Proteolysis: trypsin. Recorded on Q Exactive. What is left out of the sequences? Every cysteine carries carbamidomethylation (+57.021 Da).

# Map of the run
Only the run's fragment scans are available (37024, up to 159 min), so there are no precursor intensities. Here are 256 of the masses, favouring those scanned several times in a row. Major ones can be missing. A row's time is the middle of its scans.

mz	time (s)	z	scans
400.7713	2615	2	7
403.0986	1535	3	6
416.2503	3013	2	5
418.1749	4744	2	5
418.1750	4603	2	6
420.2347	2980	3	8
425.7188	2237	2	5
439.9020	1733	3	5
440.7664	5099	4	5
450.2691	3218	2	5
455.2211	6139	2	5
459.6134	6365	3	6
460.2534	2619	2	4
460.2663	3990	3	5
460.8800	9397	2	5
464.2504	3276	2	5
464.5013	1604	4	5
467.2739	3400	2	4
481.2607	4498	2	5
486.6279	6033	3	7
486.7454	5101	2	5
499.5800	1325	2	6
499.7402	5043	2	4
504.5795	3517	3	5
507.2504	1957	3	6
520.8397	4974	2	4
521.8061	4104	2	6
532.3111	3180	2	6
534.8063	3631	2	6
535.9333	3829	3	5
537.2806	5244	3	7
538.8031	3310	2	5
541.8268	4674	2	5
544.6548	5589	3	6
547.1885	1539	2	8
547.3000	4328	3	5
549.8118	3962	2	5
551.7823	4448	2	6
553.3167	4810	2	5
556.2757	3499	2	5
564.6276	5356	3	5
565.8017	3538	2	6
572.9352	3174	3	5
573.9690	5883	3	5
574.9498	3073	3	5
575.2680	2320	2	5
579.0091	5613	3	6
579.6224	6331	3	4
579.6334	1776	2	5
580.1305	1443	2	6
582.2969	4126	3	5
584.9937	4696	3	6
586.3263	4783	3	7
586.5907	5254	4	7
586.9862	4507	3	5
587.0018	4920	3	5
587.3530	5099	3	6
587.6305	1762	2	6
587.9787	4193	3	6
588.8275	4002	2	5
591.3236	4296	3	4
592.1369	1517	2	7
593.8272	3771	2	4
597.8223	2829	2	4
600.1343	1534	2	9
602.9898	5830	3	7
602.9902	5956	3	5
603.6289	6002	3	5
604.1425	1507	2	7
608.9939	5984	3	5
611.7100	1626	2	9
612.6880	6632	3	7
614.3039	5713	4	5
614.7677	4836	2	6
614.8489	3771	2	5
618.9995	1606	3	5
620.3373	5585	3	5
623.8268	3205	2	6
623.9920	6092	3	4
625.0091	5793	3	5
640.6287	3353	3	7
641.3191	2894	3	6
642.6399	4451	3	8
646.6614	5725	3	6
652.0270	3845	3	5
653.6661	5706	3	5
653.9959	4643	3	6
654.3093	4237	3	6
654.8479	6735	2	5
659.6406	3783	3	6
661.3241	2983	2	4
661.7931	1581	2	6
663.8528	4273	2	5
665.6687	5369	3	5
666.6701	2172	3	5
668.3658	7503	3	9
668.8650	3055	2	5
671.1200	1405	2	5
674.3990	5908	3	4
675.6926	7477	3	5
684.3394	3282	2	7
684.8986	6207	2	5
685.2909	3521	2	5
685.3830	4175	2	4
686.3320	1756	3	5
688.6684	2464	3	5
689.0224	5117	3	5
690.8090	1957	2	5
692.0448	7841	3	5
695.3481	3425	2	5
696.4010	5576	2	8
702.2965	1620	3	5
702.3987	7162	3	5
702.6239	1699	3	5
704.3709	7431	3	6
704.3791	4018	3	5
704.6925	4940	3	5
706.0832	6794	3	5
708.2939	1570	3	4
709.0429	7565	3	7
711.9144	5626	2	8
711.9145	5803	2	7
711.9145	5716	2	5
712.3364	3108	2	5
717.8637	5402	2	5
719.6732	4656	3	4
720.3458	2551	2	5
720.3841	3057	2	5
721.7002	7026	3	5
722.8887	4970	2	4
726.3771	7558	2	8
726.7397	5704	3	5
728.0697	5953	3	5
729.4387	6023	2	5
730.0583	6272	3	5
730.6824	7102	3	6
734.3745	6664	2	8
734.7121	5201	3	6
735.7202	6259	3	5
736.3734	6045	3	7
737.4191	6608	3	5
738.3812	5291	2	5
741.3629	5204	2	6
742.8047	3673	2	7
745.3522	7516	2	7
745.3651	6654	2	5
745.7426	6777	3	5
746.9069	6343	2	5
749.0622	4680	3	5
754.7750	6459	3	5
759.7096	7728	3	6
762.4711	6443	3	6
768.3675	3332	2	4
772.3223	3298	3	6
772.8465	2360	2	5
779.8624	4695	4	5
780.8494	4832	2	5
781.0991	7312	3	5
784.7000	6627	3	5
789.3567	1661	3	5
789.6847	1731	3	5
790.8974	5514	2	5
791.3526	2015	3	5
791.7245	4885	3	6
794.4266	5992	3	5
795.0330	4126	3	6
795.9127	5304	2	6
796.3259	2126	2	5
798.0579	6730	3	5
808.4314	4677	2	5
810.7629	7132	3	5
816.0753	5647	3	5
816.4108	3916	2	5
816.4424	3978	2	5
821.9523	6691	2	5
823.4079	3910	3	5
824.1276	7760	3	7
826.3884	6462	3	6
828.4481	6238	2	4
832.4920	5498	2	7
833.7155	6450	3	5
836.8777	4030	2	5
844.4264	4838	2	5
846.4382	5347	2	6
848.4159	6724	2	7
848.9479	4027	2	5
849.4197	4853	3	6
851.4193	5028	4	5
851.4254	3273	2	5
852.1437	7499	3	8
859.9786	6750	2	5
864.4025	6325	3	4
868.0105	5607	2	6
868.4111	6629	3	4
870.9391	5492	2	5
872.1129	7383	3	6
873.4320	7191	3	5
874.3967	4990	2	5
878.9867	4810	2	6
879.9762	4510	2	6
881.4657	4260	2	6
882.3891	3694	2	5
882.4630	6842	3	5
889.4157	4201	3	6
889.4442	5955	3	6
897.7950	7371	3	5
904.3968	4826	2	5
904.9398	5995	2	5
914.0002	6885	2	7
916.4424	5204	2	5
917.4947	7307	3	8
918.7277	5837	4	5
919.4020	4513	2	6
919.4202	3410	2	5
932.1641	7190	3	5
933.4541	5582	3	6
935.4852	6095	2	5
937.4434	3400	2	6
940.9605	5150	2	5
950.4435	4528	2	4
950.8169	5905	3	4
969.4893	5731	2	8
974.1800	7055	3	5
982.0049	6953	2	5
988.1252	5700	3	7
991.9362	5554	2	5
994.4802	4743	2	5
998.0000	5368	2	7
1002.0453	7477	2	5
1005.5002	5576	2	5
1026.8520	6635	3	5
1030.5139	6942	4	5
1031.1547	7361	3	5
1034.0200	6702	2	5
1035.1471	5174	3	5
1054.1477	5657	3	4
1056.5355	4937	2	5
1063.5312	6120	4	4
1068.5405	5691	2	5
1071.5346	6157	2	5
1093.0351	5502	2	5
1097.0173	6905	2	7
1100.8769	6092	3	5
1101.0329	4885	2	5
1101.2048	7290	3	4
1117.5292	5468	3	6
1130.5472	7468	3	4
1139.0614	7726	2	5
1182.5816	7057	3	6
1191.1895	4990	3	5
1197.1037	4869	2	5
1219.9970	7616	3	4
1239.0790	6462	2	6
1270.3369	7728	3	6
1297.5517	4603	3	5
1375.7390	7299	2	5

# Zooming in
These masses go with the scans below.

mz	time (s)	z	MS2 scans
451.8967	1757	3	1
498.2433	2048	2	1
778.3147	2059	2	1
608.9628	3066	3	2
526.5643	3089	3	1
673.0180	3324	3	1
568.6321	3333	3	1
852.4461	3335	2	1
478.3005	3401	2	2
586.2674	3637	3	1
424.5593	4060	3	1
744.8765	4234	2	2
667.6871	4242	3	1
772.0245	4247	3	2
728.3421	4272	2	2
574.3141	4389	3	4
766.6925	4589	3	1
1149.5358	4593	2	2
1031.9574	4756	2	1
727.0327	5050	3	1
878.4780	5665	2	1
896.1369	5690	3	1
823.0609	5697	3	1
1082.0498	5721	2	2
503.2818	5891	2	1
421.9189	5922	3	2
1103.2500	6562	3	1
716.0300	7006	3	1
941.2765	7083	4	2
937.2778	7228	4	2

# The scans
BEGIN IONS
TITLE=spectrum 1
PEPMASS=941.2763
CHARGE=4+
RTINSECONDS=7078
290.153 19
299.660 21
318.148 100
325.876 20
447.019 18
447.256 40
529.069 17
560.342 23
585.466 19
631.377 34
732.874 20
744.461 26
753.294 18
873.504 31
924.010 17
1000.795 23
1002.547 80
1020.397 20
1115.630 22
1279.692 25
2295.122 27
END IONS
Assigned peaks:
  447.256 y4
  560.342 y5 +I
  631.377 y6 +A
  744.461 y7 +I
  873.504 y8 +E
  1002.547 y9 +E
  1115.630 y10 +L
  318.148 b3 +M(ox)GL
  290.153 a3
Sequences that fit:
1. M(ox)GLVDGLVKPLGPGLKPPLENTLQYLEEIAIQTAK (prob. 60%)

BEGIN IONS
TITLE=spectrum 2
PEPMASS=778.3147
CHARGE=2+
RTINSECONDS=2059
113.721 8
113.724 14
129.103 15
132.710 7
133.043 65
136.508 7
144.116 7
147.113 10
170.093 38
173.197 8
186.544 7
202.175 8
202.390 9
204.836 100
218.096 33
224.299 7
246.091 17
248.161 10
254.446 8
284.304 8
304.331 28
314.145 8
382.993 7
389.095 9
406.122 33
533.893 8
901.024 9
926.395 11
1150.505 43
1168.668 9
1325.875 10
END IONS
Assigned peaks:
  147.113 y1 +K
  248.161 y2 +T
  1150.505 y10
  246.091 b2 +NM
  406.122 b3 +C
  129.103 y1-H2O
  389.095 b3-NH3
  218.096 a2
  133.043 immonium C(cam)
Sequences that fit:
1. NMCPQDESNTMTK (prob. 85%)

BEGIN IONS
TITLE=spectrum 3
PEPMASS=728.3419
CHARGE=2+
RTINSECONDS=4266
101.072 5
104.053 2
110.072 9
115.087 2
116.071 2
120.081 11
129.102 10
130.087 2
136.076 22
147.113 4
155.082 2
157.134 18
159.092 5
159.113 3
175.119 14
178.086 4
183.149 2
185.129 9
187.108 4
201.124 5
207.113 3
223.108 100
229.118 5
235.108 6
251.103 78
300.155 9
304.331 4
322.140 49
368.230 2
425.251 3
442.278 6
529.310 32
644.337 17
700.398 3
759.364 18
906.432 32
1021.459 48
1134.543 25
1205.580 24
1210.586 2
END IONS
Assigned peaks:
  175.119 y1 +R
  442.278 y4 +GPI
  529.310 y5 +S
  644.337 y6 +D
  759.364 y7 +D
  906.432 y8 +F
  1021.459 y9 +D
  1134.543 y10 +L
  1205.580 y11 +A
  251.103 b2 +SY
  322.140 b3 +A
  368.230 y3-NH3
  425.251 y4-NH3
  223.108 a2
  155.082 GP internal
  157.134 AL-CO internal
  185.129 AL internal
  201.124 LD-CO internal
  207.113 YA-CO internal
  229.118 LD internal
  235.108 YA internal
  300.155 ALD internal
  120.081 immonium F
  136.076 immonium Y
Sequences that fit:
1. SYALDFDDSGPIR (prob. 99%)

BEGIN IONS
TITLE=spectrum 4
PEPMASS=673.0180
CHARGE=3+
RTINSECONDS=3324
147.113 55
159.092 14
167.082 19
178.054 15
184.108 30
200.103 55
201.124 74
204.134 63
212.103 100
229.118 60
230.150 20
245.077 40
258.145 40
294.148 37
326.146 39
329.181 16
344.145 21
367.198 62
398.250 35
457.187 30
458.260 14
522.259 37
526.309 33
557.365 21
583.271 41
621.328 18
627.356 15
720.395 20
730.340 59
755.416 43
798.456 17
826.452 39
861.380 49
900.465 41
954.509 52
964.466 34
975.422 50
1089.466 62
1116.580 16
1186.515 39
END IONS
Assigned peaks:
  147.113 y1 +K
  294.148 y2 +M(ox)
  522.259 y4 +DI
  621.328 y5 +V
  720.395 y6 +V
  964.466 y8 +DE
  398.250 b3 +RLQ
  526.309 b4 +Q
  627.356 b5 +T
  755.416 b6 +Q
  826.452 b7 +A
  954.509 b8 +Q
  230.150 y2-CH4SO
  458.260 y4-CH4SO
  900.465 y8-CH4SO
  798.456 a7
  344.145 VDE internal
Sequences that fit:
1. RLQQTQAQVDEVVDIM(ox)K (prob. 99%)
Likely co-fragmented peptide: SAPNNMFSEYGK (2+, m/z 672.80): y2 204.134, y3 367.198, y5 583.271, y6 730.340, y7 861.380, y8 975.422, y9 1089.466, y10 1186.515

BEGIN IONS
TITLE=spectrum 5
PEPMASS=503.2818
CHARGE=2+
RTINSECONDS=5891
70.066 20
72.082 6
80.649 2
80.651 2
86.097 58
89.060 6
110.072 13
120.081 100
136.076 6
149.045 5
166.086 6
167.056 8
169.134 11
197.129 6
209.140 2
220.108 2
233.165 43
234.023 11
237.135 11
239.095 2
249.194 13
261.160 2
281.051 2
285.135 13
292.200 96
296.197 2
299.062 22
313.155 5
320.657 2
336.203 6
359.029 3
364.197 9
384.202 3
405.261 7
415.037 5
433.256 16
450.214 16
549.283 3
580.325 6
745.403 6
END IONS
Assigned peaks:
  166.086 y1 +F
  313.155 y2 +F
  450.214 y3 +H
  549.283 y4 +V
  745.403 y6 +PV
  261.160 b2 +LF
  233.165 a2
  169.134 PV-CO internal
  197.129 PV internal
  209.140 VH-CO internal
  237.135 VH internal
  285.135 HF internal
  296.197 PVV internal
  336.203 VVH internal
  384.202 VHF internal
  433.256 PVVH internal
  580.325 PVVHF internal
  70.066 immonium P
  72.082 immonium V
  86.097 immonium L/I
  110.072 immonium H
  120.081 immonium F
Sequences that fit:
1. LFPVVHFF (prob. 70%)

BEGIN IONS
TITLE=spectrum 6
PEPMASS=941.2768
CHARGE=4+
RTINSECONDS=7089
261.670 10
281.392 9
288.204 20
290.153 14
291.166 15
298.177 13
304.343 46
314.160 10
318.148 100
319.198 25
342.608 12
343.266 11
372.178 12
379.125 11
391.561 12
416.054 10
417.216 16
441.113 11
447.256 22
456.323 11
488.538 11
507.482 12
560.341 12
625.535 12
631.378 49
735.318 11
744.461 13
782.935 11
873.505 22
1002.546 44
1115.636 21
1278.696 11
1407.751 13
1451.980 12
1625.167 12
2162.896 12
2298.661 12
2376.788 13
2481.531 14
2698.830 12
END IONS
Assigned peaks:
  319.198 y3 +TAK
  447.256 y4 +Q
  560.341 y5 +I
  631.378 y6 +A
  744.461 y7 +I
  873.505 y8 +E
  1002.546 y9 +E
  1115.636 y10 +L
  1278.696 y11 +Y
  318.148 b3 +M(ox)GL
  417.216 b4 +V
  290.153 a3
  372.178 LEE internal
Sequences that fit:
1. M(ox)GLVDGLVKPLGPGLKPPLENTLQYLEEIAIQTAK (prob. 90%)

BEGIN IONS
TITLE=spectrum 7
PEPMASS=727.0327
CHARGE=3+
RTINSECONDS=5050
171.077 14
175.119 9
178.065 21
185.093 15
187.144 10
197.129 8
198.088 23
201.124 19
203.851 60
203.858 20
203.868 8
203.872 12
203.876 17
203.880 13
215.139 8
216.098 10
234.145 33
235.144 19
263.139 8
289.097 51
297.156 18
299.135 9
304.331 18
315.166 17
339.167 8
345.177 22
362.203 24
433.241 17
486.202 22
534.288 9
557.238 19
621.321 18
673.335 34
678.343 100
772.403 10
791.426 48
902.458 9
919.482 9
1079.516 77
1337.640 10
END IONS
Assigned peaks:
  234.145 y2 +SK
  362.203 y3 +Q
  433.241 y4 +A
  534.288 y5 +T
  621.321 y6 +S
  678.343 y7 +G
  791.426 y8 +L
  919.482 y9 +Q
  1079.516 y10 +C
  673.335 b6
  772.403 b7 +V
  345.177 y3-NH3
  902.458 y9-NH3
  339.167 b3-NH3
  486.202 b4-NH3
  557.238 b5-NH3
  187.144 TI-CO internal
  197.129 TI-H2O internal
  198.088 NT-H2O internal
  215.139 TI internal
  216.098 NT internal
  289.097 CQ internal
  297.156 VNT-H2O internal
  315.166 VNT internal
Sequences that fit:
1. QNIM(ox)AVVNTICQLGSTAQSK (prob. 99%)

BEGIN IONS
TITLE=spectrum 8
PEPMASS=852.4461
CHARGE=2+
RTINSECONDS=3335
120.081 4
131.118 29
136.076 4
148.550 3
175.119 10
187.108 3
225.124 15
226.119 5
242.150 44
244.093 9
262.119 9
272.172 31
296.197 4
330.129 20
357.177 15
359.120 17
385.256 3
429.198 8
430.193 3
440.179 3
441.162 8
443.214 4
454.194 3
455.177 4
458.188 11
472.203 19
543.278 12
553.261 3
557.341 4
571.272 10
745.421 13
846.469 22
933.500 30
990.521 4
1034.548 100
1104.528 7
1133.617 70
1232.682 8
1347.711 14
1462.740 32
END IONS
Assigned peaks:
  175.119 y1 +R
  272.172 y2 +P
  385.256 y3 +I
  557.341 y5 +AT
  745.421 y7 +ST
  846.469 y8 +T
  933.500 y9 +S
  1034.548 y10 +T
  1133.617 y11 +V
  1232.682 y12 +V
  1347.711 y13 +D
  1462.740 y14 +D
  242.150 b2 +LQ
  357.177 b3 +D
  472.203 b4 +D
  571.272 b5 +V
  225.124 b2-NH3
  454.194 b4-H2O
  455.177 b4-NH3
  553.261 b5-H2O
  543.278 a5
  244.093 QD internal
  330.129 DDV internal
  359.120 QDD internal
  429.198 DDVV internal
  458.188 QDDV internal
Sequences that fit:
1. LQDDVVTSTSTATIPR (prob. 99%)

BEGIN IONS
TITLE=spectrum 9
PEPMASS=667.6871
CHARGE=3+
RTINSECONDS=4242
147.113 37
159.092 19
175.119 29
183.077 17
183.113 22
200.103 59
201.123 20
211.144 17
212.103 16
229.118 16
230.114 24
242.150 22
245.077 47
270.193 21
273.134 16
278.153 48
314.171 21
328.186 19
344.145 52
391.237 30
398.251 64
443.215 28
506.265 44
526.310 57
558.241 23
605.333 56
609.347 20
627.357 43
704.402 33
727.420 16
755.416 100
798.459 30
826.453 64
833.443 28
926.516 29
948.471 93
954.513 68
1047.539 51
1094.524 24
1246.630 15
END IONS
Compared with scan 4, the neutral mass is about 15.99 Da lighter. Recurring here: that scan's b3, b4, b5, b6, b7, b8 and y1. Shifted by that mass: that scan's y2 to 278.153, y4 to 506.265, y5 to 605.333, y6 to 704.402, y8 to 948.471.
Assigned peaks:
  147.113 y1 +K
  278.153 y2 +M
  391.237 y3 +I
  506.265 y4 +D
  605.333 y5 +V
  704.402 y6 +V
  833.443 y7 +E
  948.471 y8 +D
  1047.539 y9 +V
  1246.630 y11 +AQ
  270.193 b2 +RL
  398.251 b3 +Q
  526.310 b4 +Q
  627.357 b5 +T
  755.416 b6 +Q
  826.453 b7 +A
  954.513 b8 +Q
  609.347 b5-H2O
  727.420 a6
  798.459 a7
  926.516 a8
  200.103 QA internal
  201.123 EV-CO internal
  212.103 QT-H2O internal
  229.118 EV internal
  230.114 QT internal
  242.150 LQ internal
  245.077 DE internal
  314.171 VVD internal
  328.186 EVV internal
  344.145 VDE internal
  443.215 VDEV internal
Sequences that fit:
1. RLQQTQAQVDEVVDIMK (prob. 99%)

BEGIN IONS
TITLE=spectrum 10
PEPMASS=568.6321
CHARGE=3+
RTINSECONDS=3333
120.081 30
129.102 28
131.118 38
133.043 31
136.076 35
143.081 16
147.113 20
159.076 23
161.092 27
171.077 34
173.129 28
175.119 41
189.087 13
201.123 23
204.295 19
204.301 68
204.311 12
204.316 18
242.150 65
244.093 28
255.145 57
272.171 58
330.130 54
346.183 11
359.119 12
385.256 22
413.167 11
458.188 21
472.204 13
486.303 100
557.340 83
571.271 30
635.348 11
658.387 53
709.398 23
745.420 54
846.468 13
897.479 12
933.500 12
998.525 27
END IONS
The same neutral mass as scan 8, in a different charge state and at about the same time. The peaks in common include that scan's b5, y1, y2, y3, y5, y7, y8 and y9.
Assigned peaks:
  175.119 y1 +R
  272.171 y2 +P
  385.256 y3 +I
  486.303 y4 +T
  557.340 y5 +A
  658.387 y6 +T
  745.420 y7 +S
  846.468 y8 +T
  933.500 y9 +S
  242.150 b2 +LQ
  472.204 b4 +DD
  571.271 b5 +V
  255.145 y2-NH3
  161.092 TS-CO internal
  171.077 TS-H2O internal
  173.129 VT-CO internal
  189.087 TS internal
  201.123 VT internal
  244.093 QD internal
  330.130 DDV internal
  359.119 QDD internal
  458.188 QDDV internal
Sequences that fit:
1. LQDDVVTSTSTATIPR (prob. 99%)

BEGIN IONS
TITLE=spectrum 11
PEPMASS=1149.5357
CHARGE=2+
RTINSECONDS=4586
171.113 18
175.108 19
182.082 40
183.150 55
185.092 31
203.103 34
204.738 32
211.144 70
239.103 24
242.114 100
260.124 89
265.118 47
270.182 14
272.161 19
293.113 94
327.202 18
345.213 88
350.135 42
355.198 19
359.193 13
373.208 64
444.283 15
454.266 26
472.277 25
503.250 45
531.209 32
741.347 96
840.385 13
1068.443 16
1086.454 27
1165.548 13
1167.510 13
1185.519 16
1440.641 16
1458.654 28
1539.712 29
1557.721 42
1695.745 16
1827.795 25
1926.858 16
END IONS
Assigned peaks:
  182.082 y1 +Y
  239.103 y2 +G
  531.209 y4 +YE
  741.347 y6 +PI
  1165.548 y10
  1695.745 y16
  203.103 b2 +TT
  260.124 b3 +G
  373.208 b4 +I
  472.277 b5 +V
  1458.654 b15
  1557.721 b16 +V
  350.135 y3-H2O
  185.092 b2-H2O
  242.114 b3-H2O
  355.198 b4-H2O
  454.266 b5-H2O
  1440.641 b15-H2O
  1539.712 b16-H2O
  175.108 a2
  345.213 a4
  444.283 a5
  171.113 GI internal
  183.150 PI-CO internal
  211.144 PI internal
  265.118 YE-CO internal
  270.182 GIV internal
  272.161 TGI internal
  293.113 YE internal
  503.250 PIYE internal
Sequences that fit:
1. TTGIVMDSGDGVSHTVPIYEGY (prob. 99%)

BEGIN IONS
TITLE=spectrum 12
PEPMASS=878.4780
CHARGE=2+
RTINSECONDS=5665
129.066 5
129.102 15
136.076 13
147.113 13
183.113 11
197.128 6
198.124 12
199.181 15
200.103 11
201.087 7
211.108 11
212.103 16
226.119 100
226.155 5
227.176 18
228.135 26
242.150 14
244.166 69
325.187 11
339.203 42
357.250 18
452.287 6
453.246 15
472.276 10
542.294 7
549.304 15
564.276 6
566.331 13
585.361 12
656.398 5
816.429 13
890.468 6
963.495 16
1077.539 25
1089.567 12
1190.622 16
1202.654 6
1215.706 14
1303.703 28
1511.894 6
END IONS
Assigned peaks:
  147.113 y1 +K
  244.166 y2 +P
  357.250 y3 +L
  472.276 y4 +D
  585.361 y5 +L
  656.398 y6 +A
  816.429 y7 +C
  963.495 y8 +F
  1077.539 y9 +N
  1190.622 y10 +L
  1303.703 y11 +L
  228.135 b2 +LN
  325.187 b3 +P
  453.246 b4 +Q
  566.331 b5 +L
  129.102 y1-H2O
  226.155 y2-H2O
  211.108 b2-NH3
  549.304 b5-NH3
  198.124 PQ-CO internal
  199.181 LL-CO internal
  212.103 NP internal
  226.119 PQ internal
  227.176 LL internal
  242.150 QL internal
  339.203 PQL internal
  452.287 PQLL internal
Sequences that fit:
1. LNPQLLNFCALDLPK (prob. 99%)

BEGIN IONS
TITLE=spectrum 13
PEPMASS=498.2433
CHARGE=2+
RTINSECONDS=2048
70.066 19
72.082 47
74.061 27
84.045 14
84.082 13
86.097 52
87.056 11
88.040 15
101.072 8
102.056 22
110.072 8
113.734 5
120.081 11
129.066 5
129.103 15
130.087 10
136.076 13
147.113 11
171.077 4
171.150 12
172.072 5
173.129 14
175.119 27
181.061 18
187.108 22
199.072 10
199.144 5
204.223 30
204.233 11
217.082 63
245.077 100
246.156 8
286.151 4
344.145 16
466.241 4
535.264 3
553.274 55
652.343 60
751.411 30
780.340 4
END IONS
Assigned peaks:
  175.119 y1 +R
  466.241 y3 +YQ
  553.274 y4 +S
  652.343 y5 +V
  751.411 y6 +V
  245.077 b2 +DE
  344.145 b3 +V
  286.151 y2-NH3
  535.264 y4-H2O
  88.040 a1
  217.082 a2
  171.150 VV-CO internal
  187.108 VS internal
  199.144 VV internal
  72.082 immonium V
  84.045 immonium E-H2O
  101.072 immonium Q
  102.056 immonium E
  136.076 immonium Y
Sequences that fit:
1. DEVVSYQR (prob. 99%)

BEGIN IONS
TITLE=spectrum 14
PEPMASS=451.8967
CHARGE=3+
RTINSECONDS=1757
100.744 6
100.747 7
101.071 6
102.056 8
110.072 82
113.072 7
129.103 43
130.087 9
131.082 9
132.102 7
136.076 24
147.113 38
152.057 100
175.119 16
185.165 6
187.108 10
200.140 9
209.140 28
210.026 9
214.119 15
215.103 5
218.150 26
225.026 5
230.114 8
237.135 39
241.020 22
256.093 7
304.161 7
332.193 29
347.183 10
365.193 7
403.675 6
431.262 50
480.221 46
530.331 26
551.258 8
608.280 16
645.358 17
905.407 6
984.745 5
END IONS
Assigned peaks:
  147.113 y1 +K
  218.150 y2 +A
  332.193 y3 +N
  431.262 y4 +V
  530.331 y5 +V
  645.358 y6 +D
  237.135 b2 +HV
  365.193 b3 +Q
  480.221 b4 +D
  551.258 b5 +A
  608.280 b6 +G
  129.103 y1-H2O
  130.087 y1-NH3
  200.140 y2-H2O
  347.183 b3-H2O
  403.675 b8-H2O^2
  905.407 b9-H2O
  209.140 a2
  187.108 DV-CO internal
  214.119 VN internal
  215.103 DV internal
  230.114 AGT internal
  101.071 immonium Q
  110.072 immonium H
Sequences that fit:
1. HVQDAGTDVVNAK (prob. 99%)

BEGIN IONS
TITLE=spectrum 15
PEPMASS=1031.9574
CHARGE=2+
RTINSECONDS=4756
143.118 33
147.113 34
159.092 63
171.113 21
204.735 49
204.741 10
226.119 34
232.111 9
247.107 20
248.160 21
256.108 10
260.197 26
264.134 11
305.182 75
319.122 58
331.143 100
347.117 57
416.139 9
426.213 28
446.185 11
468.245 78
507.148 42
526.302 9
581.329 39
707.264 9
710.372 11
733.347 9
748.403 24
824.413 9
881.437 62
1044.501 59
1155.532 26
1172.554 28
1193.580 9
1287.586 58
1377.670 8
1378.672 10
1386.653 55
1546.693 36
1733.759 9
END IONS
Assigned peaks:
  147.113 y1 +K
  248.160 y2 +T
  305.182 y3 +G
  468.245 y4 +Y
  581.329 y5 +L
  710.372 y6 +E
  824.413 y7 +N
  881.437 y8 +G
  1044.501 y9 +Y
  1172.554 y10 +Q
  1287.586 y11 +D
  1386.653 y12 +V
  1546.693 y13 +C
  171.113 b2 +GI
  331.143 b3 +C
  1155.532 y10-NH3
  143.118 a2
  319.122 CW-CO internal
  347.117 CW internal
  446.185 WCV internal
  507.148 CWC internal
  159.092 immonium W
Sequences that fit:
1. GICWCVDQYGNELYGTK (prob. 99%)

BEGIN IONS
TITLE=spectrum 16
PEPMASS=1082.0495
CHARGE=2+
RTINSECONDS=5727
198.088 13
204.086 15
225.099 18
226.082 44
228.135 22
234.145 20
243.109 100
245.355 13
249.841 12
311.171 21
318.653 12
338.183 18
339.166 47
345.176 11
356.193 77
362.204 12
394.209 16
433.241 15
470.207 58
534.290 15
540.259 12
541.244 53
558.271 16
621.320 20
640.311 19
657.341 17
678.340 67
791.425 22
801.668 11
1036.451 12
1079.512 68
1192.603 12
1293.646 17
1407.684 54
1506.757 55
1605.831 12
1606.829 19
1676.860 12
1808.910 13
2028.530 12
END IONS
Compared with scan 7, the neutral mass is about 15.99 Da lighter. Recurring here: scan 7's y2, y3, y4, y5, y6, y7, y8 and y10. Moved by the same mass: scan 7's b6 to 657.341.
Assigned peaks:
  234.145 y2 +SK
  362.204 y3 +Q
  433.241 y4 +A
  534.290 y5 +T
  621.320 y6 +S
  678.340 y7 +G
  791.425 y8 +L
  1079.512 y10 +CQ
  540.259 y10^2
  1192.603 y11 +I
  1293.646 y12 +T
  1407.684 y13 +N
  1506.757 y14 +V
  1605.831 y15 +V
  1676.860 y16 +A
  243.109 b2 +QN
  356.193 b3 +I
  558.271 b5 +MA
  657.341 b6 +V
  345.176 y3-NH3
  225.099 b2-H2O
  226.082 b2-NH3
  338.183 b3-H2O
  339.166 b3-NH3
  470.207 b4-NH3
  541.244 b5-NH3
  640.311 b6-NH3
  228.135 NI internal
  1606.829 y15 iso1
Sequences that fit:
1. QNIMAVVNTICQLGSTAQSK (prob. 99%)

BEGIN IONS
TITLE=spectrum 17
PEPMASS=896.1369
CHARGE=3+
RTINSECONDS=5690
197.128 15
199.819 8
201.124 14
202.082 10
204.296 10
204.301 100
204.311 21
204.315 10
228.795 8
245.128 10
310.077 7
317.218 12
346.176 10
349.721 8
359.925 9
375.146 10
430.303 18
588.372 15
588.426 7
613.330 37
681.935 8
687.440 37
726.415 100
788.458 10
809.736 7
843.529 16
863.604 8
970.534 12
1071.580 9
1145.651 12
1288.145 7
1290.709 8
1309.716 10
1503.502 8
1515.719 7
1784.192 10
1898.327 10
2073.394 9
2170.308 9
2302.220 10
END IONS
Assigned peaks:
  317.218 y3 +GIK
  430.303 y4 +I
  588.372 y6 +SA
  687.440 y7 +V
  843.529 y9 +GV
  1145.651 y12 +SNT
  613.330 b5
  726.415 b6 +I
  970.534 b8 +PF
  1071.580 b9 +T
  1290.709 y13-H2O
  202.082 SN internal
  245.128 PF internal
  346.176 PFT internal
Sequences that fit:
1. VREVEIPFTCFYSNTGVVSAIGIK (prob. 90%)

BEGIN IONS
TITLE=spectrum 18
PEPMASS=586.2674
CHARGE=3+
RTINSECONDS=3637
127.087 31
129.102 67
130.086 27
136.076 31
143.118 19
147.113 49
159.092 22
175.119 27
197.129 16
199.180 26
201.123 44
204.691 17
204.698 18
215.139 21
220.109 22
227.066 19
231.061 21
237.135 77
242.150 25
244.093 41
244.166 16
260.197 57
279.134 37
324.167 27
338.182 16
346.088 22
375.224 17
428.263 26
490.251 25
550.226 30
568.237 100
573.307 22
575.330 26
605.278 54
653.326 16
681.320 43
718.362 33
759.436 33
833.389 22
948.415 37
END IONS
Assigned peaks:
  147.113 y1 +K
  260.197 y2 +L
  375.224 y3 +D
  490.251 y4 +D
  605.278 y5 +D
  718.362 y6 +L
  833.389 y7 +D
  948.415 y8 +D
  237.135 b2 +VH
  338.182 b3 +T
  568.237 b5 +DD
  681.320 b6 +I
  129.102 y1-H2O
  130.086 y1-NH3
  550.226 b5-H2O
  653.326 a6
  231.061 DD internal
  242.150 IQ internal
  244.093 QD internal
  346.088 DDD internal
Sequences that fit:
1. VHTDDIQDDLDDDLK (prob. 99%)

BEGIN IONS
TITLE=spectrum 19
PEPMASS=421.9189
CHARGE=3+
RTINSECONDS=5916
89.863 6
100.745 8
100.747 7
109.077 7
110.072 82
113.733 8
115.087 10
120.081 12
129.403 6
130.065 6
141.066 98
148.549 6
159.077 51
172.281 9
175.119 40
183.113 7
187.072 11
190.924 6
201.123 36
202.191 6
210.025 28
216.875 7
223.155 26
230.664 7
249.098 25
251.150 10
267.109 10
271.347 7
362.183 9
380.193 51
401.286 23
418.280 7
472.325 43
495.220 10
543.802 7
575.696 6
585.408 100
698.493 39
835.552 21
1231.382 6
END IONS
Assigned peaks:
  175.119 y1 +R
  401.286 y3 +LL
  472.325 y4 +A
  585.408 y5 +L
  698.493 y6 +I
  835.552 y7 +H
  418.280 y7^2
  187.072 b2 +AD
  159.077 a2
  223.155 HI-CO internal
  249.098 EH-H2O internal
  251.150 HI internal
  267.109 EH internal
  362.183 LEH-H2O internal
  380.193 LEH internal
  495.220 DLEH internal
  110.072 immonium H
Sequences that fit:
1. ADLEHILALLR (prob. 99%)

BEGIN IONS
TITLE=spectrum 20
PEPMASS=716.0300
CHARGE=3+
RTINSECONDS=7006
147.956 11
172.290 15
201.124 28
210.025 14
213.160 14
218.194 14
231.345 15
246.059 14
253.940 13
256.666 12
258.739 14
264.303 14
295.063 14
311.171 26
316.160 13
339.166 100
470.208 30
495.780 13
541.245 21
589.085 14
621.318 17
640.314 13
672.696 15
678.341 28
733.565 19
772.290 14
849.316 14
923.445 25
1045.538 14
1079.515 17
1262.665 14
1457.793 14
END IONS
Against scan 16, this peptide measures about 17.02 Da lighter. Recurring here: scan 16's y6, y7 and y10. Moved by the same mass: that scan's b5 to 541.245, b6 to 640.314.
Assigned peaks:
  621.318 y6
  678.341 y7 +G
  1079.515 y10 +CQL
  339.166 b3 +(pyro)-QNI
  470.208 b4 +M
  541.245 b5 +A
  640.314 b6 +V
  311.171 a3
Sequences that fit:
1. (pyro)-QNIMAVVNTICQLGSTAQSK (prob. 90%)

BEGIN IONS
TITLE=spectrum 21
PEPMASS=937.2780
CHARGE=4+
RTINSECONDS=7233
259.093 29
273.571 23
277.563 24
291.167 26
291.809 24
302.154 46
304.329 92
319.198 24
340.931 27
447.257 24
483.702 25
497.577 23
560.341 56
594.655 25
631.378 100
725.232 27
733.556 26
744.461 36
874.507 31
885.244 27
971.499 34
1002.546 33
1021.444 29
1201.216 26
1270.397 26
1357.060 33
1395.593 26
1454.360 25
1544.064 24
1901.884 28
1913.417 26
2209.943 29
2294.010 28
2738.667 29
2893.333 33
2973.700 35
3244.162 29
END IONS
Relative to scan 6, this peptide measures about 16.00 Da lighter. Recurring here: that scan's y3, y4, y5, y6, y7 and y9. Moved by the same mass: scan 6's b3 to 302.154.
Assigned peaks:
  319.198 y3 +TAK
  447.257 y4 +Q
  560.341 y5 +I
  631.378 y6 +A
  744.461 y7 +I
  1002.546 y9 +EE
  302.154 b3 +MGL
Sequences that fit:
1. MGLVDGLVKPLGPGLKPPLENTLQYLEEIAIQTAK (prob. 60%)

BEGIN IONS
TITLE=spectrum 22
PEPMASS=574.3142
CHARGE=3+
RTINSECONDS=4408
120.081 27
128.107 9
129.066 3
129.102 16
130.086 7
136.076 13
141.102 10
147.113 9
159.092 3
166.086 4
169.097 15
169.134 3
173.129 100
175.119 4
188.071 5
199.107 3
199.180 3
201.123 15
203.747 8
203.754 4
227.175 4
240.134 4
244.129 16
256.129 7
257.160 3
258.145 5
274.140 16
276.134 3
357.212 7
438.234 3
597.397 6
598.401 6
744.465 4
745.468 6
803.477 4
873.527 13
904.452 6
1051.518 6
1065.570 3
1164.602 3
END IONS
Assigned peaks:
  147.113 y1 +K
  438.234 y3 +YQ
  904.452 y7
  1051.518 y8 +F
  1164.602 y9 +L
  201.123 b2 +SI
  129.102 y1-H2O
  130.086 y1-NH3
  257.160 y2-H2O
  258.145 y2-NH3
  1065.570 b10-H2O
  173.129 a2
  199.180 IL-CO internal
  227.175 IL internal
  244.129 SGV internal
  357.212 ISGV internal
  120.081 immonium F
  136.076 immonium Y
Sequences that fit:
1. SISGVILFHETVYQK (prob. 90%)

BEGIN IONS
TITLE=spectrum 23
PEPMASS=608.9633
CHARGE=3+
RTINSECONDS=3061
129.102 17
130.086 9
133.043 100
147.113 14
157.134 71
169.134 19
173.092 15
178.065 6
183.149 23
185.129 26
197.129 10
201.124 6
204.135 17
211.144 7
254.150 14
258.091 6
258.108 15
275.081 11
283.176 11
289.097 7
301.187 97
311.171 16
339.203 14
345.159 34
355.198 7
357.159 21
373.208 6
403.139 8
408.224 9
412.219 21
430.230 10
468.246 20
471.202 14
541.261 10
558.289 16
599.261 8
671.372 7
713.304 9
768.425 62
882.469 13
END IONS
Assigned peaks:
  147.113 y1 +K
  204.135 y2 +G
  301.187 y3 +P
  430.230 y4 +E
  558.289 y5 +Q
  671.372 y6 +I
  768.425 y7 +P
  882.469 y8 +N
  185.129 b2 +AI
  345.159 b3 +C
  129.102 y1-H2O
  130.086 y1-NH3
  283.176 y3-H2O
  412.219 y4-H2O
  541.261 y5-NH3
  157.134 a2
  169.134 PV-CO internal
  183.149 PI-CO internal
  197.129 PV internal
  211.144 PI internal
  258.091 CP internal
  258.108 QE internal
  275.081 NC internal
  289.097 CQ internal
  311.171 PVN internal
  339.203 PIQ internal
  357.159 CPV internal
  403.139 NCQ internal
  468.246 PIQE internal
  471.202 CPVN internal
  599.261 PVNCQ internal
  713.304 PVNCQN internal
  133.043 immonium C(cam)
Sequences that fit:
1. AICPVNCQNPIQEPGK (prob. 99%)

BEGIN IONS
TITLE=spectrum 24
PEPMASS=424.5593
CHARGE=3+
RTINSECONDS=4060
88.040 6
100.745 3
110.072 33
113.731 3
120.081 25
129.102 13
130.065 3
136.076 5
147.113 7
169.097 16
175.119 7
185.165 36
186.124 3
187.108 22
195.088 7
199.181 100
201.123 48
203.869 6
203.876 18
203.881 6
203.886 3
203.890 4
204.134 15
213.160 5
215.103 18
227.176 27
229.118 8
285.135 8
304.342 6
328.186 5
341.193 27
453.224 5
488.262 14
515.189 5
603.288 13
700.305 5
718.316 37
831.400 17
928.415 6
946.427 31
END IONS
Assigned peaks:
  147.113 y1 +K
  204.134 y2 +G
  341.193 y3 +H
  488.262 y4 +F
  603.288 y5 +D
  718.316 y6 +D
  831.400 y7 +I
  946.427 y8 +D
  227.176 b2 +LL
  129.102 y1-H2O
  186.124 y2-H2O
  187.108 y2-NH3
  700.305 y6-H2O
  928.415 y8-H2O
  199.181 a2
  185.165 LV-CO internal
  195.088 HG internal
  201.123 DI-CO internal
  213.160 LV internal
  215.103 VD internal
  229.118 DI internal
  285.135 FH internal
  328.186 LVD internal
  515.189 DDFH internal
  88.040 immonium D
  110.072 immonium H
  120.081 immonium F
Sequences that fit:
1. LLVDIDDFHGK (prob. 99%)

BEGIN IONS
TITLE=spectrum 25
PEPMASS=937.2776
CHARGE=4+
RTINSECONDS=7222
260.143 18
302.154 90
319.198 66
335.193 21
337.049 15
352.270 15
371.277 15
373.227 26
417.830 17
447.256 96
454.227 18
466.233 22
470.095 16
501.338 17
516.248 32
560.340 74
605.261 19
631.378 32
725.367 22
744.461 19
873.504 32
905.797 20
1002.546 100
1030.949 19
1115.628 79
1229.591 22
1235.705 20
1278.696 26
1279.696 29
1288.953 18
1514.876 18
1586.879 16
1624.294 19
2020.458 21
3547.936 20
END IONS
Against scan 6, the neutral mass is about 16.00 Da lighter. Recurring here: that scan's y4, y5, y6, y7, y8, y9, y10 and y11. Moved by the same mass: that scan's b3 to 302.154.
Assigned peaks:
  319.198 y3 +TAK
  447.256 y4 +Q
  560.340 y5 +I
  631.378 y6 +A
  744.461 y7 +I
  873.504 y8 +E
  1002.546 y9 +E
  1115.628 y10 +L
  1278.696 y11 +Y
  302.154 b3 +MGL
  516.248 b5 +VD
  454.227 PLEN internal
  1279.696 y11 iso1
Sequences that fit:
1. MGLVDGLVKPLGPGLKPPLENTLQYLEEIAIQTAK (prob. 90%)

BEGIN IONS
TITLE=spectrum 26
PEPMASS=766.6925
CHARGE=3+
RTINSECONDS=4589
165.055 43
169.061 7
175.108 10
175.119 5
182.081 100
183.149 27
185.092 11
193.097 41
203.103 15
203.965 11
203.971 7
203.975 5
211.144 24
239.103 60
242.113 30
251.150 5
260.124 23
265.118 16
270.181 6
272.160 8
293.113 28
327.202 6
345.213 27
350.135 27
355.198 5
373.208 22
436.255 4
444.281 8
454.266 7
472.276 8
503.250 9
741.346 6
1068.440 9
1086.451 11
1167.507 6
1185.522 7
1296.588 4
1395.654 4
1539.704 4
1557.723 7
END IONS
The same neutral mass as scan 11, in a different charge state and at about the same time. Recurring here: that scan's b2, b3, b4, b5, b16, y1, y2 and y6.
Assigned peaks:
  182.081 y1 +Y
  239.103 y2 +G
  741.346 y6
  203.103 b2 +TT
  260.124 b3 +G
  373.208 b4 +I
  472.276 b5 +V
  1557.723 b16
  350.135 y3-H2O
  185.092 b2-H2O
  242.113 b3-H2O
  355.198 b4-H2O
  454.266 b5-H2O
  1539.704 b16-H2O
  175.108 a2
  345.213 a4
  444.281 a5
  183.149 PI-CO internal
  211.144 PI internal
  265.118 YE-CO internal
  270.181 GIV internal
  272.160 TGI internal
  293.113 YE internal
  503.250 PIYE internal
Sequences that fit:
1. TTGIVMDSGDGVSHTVPIYEGY (prob. 90%)

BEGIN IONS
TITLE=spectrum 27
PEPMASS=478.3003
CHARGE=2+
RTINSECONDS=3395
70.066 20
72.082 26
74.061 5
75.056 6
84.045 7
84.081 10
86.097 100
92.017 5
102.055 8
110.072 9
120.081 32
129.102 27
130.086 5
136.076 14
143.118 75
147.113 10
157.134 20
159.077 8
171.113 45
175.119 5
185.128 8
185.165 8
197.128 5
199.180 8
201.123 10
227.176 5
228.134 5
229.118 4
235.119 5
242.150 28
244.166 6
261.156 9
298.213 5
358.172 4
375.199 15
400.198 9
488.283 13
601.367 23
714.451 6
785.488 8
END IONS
Assigned peaks:
  147.113 y1 +K
  261.156 y2 +N
  375.199 y3 +N
  488.283 y4 +I
  601.367 y5 +I
  714.451 y6 +I
  785.488 y7 +A
  171.113 b2 +GI
  242.150 b3 +A
  129.102 y1-H2O
  130.086 y1-NH3
  358.172 y3-NH3
  143.118 a2
  157.134 IA-CO internal
  185.128 IA internal
  199.180 II-CO internal
  227.176 II internal
  228.134 IN internal
  298.213 IAI internal
  84.081 immonium K-NH3
  86.097 immonium L/I
Sequences that fit:
1. GIAIIINNK (prob. 99%)

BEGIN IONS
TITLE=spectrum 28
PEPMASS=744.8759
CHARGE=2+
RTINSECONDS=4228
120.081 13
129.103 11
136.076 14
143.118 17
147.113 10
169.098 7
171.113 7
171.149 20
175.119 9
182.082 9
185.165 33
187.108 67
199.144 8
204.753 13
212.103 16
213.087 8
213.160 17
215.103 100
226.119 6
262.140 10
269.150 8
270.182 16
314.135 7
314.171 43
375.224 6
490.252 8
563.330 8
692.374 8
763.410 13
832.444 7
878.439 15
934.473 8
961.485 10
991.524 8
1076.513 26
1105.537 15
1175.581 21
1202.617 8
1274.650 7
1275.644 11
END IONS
Assigned peaks:
  147.113 y1 +K
  262.140 y2 +D
  375.224 y3 +I
  490.252 y4 +D
  832.444 y7 +TLQ
  961.485 y8 +E
  1076.513 y9 +D
  1175.581 y10 +V
  1274.650 y11 +V
  215.103 b2 +DV
  314.171 b3 +V
  129.103 y1-H2O
  187.108 a2
  171.149 VV-CO internal
  199.144 VV internal
Sequences that fit:
1. DVVVDETLQDIDK (prob. 99%)

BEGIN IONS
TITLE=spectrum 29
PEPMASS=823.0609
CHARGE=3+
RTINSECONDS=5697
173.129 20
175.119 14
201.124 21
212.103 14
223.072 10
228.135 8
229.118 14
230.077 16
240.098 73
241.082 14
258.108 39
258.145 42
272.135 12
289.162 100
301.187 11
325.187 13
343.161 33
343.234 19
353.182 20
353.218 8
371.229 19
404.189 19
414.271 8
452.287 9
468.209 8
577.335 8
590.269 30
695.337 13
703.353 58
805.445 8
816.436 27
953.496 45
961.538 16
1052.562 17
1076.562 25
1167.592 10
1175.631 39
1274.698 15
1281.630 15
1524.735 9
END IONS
Assigned peaks:
  175.119 y1 +R
  289.162 y2 +N
  404.189 y3 +D
  590.269 y4 +W
  703.353 y5 +L
  816.436 y6 +I
  953.496 y7 +H
  1052.562 y8 +V
  1167.592 y9 +D
  1281.630 y10 +N
  1524.735 y12 +GW
  258.108 b2 +EQ
  272.135 y2-NH3
  240.098 b2-H2O
  241.082 b2-NH3
  353.182 b3-H2O
  468.209 b4-H2O
  695.337 b6-H2O
  201.124 LD-CO internal
  228.135 NL internal
  229.118 LD internal
  230.077 DN internal
  343.161 LDN internal
Sequences that fit:
1. EQLDNLETGWNDVHILWDNR (prob. 99%)

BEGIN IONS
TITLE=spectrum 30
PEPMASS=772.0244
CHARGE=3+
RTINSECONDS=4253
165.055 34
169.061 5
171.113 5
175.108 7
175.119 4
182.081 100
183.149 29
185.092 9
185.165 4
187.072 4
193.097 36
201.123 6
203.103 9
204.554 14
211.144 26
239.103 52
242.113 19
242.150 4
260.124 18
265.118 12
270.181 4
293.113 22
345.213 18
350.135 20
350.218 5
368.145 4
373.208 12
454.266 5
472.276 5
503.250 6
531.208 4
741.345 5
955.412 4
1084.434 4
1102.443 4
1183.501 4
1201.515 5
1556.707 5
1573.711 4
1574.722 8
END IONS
Relative to scan 11, the neutral mass is about 15.99 Da heavier. The peaks in common include that scan's b2, b3, b4, b5, y1, y2, y4 and y6. Shifted by that mass: scan 11's b16 to 1573.711.
Assigned peaks:
  182.081 y1 +Y
  239.103 y2 +G
  368.145 y3 +E
  531.208 y4 +Y
  741.345 y6 +PI
  203.103 b2 +TT
  260.124 b3 +G
  373.208 b4 +I
  472.276 b5 +V
  1573.711 b16
  350.135 y3-H2O
  185.092 b2-H2O
  242.113 b3-H2O
  454.266 b5-H2O
  175.108 a2
  345.213 a4
  169.061 EG-H2O internal
  171.113 GI internal
  183.149 PI-CO internal
  187.072 EG internal
  201.123 TV internal
  211.144 PI internal
  265.118 YE-CO internal
  270.181 GIV internal
  293.113 YE internal
  503.250 PIYE internal
  1574.722 b16 iso1
Sequences that fit:
1. TTGIVM(ox)DSGDGVSHTVPIYEGY (prob. 80%)
2. TTGIVMDSGDGVSH(ox)TVPIYEGY (prob. 10%)

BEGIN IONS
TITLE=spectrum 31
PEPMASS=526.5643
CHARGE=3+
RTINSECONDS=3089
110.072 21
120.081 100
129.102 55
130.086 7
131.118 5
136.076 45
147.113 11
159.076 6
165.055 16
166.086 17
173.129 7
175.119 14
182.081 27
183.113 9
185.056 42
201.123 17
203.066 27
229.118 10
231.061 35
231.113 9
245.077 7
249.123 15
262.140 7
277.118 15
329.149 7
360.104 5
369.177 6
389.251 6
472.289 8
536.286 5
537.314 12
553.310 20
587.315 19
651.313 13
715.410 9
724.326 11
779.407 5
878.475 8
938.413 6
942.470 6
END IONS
Assigned peaks:
  175.119 y1 +R
  389.251 y3 +LT
  536.286 y4 +M(ox)
  651.313 y5 +D
  779.407 y6 +K
  942.470 y7 +Y
  231.061 b2 +DD
  360.104 b3 +E
  472.289 y4-CH4SO
  587.315 y5-CH4SO
  715.410 y6-CH4SO
  878.475 y7-CH4SO
  203.066 a2
  120.081 immonium F
  136.076 immonium Y
Sequences that fit:
1. DDEFEYKDM(ox)LTR (prob. 99%)

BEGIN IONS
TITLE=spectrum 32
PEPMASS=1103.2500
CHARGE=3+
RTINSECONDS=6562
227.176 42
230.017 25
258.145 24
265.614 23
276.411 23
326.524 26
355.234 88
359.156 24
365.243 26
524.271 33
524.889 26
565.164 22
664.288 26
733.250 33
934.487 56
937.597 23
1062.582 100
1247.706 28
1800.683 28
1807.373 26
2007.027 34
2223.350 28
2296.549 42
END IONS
Assigned peaks:
  524.271 y4
  934.487 y8
  1062.582 y9 +K
  227.176 b2 +IL
  355.234 b3 +Q
  258.145 y2-H2O
Sequences that fit:
1. ILQLEEEYIQNVCSDIIAIKPDVVFTEK isolated at M+1 (prob. 60%)

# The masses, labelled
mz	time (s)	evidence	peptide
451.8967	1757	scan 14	HVQDAGTDVVNAK
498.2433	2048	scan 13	DEVVSYQR
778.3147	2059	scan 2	NMCPQDESNTMTK
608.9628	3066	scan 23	AICPVNCQNPIQEPGK
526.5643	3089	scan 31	DDEFEYKDM(ox)LTR
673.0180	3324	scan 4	RLQQTQAQVDEVVDIM(ox)K
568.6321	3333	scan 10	LQDDVVTSTSTATIPR
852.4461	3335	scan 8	LQDDVVTSTSTATIPR
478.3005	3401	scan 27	GIAIIINNK
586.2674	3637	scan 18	VHTDDIQDDLDDDLK
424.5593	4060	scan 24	LLVDIDDFHGK
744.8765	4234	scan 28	DVVVDETLQDIDK
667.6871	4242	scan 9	RLQQTQAQVDEVVDIMK
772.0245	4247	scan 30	TTGIVM(ox)DSGDGVSHTVPIYEGY (site uncertain)
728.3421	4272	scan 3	SYALDFDDSGPIR
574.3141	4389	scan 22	SISGVILFHETVYQK
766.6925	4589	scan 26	TTGIVMDSGDGVSHTVPIYEGY
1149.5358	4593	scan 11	TTGIVMDSGDGVSHTVPIYEGY
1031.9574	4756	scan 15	GICWCVDQYGNELYGTK
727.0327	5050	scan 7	QNIM(ox)AVVNTICQLGSTAQSK
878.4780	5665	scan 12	LNPQLLNFCALDLPK
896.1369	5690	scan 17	VREVEIPFTCFYSNTGVVSAIGIK
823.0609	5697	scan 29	EQLDNLETGWNDVHILWDNR
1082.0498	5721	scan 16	QNIMAVVNTICQLGSTAQSK
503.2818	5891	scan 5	LFPVVHFF (uncertain)
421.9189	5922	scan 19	ADLEHILALLR
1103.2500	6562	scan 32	ILQLEEEYIQNVCSDIIAIKPDVVFTEK isolated at M+1 (uncertain)
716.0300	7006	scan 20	(pyro)-QNIMAVVNTICQLGSTAQSK
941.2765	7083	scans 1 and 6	M(ox)GLVDGLVKPLGPGLKPPLENTLQYLEEIAIQTAK
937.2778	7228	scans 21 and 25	MGLVDGLVKPLGPGLKPPLENTLQYLEEIAIQTAK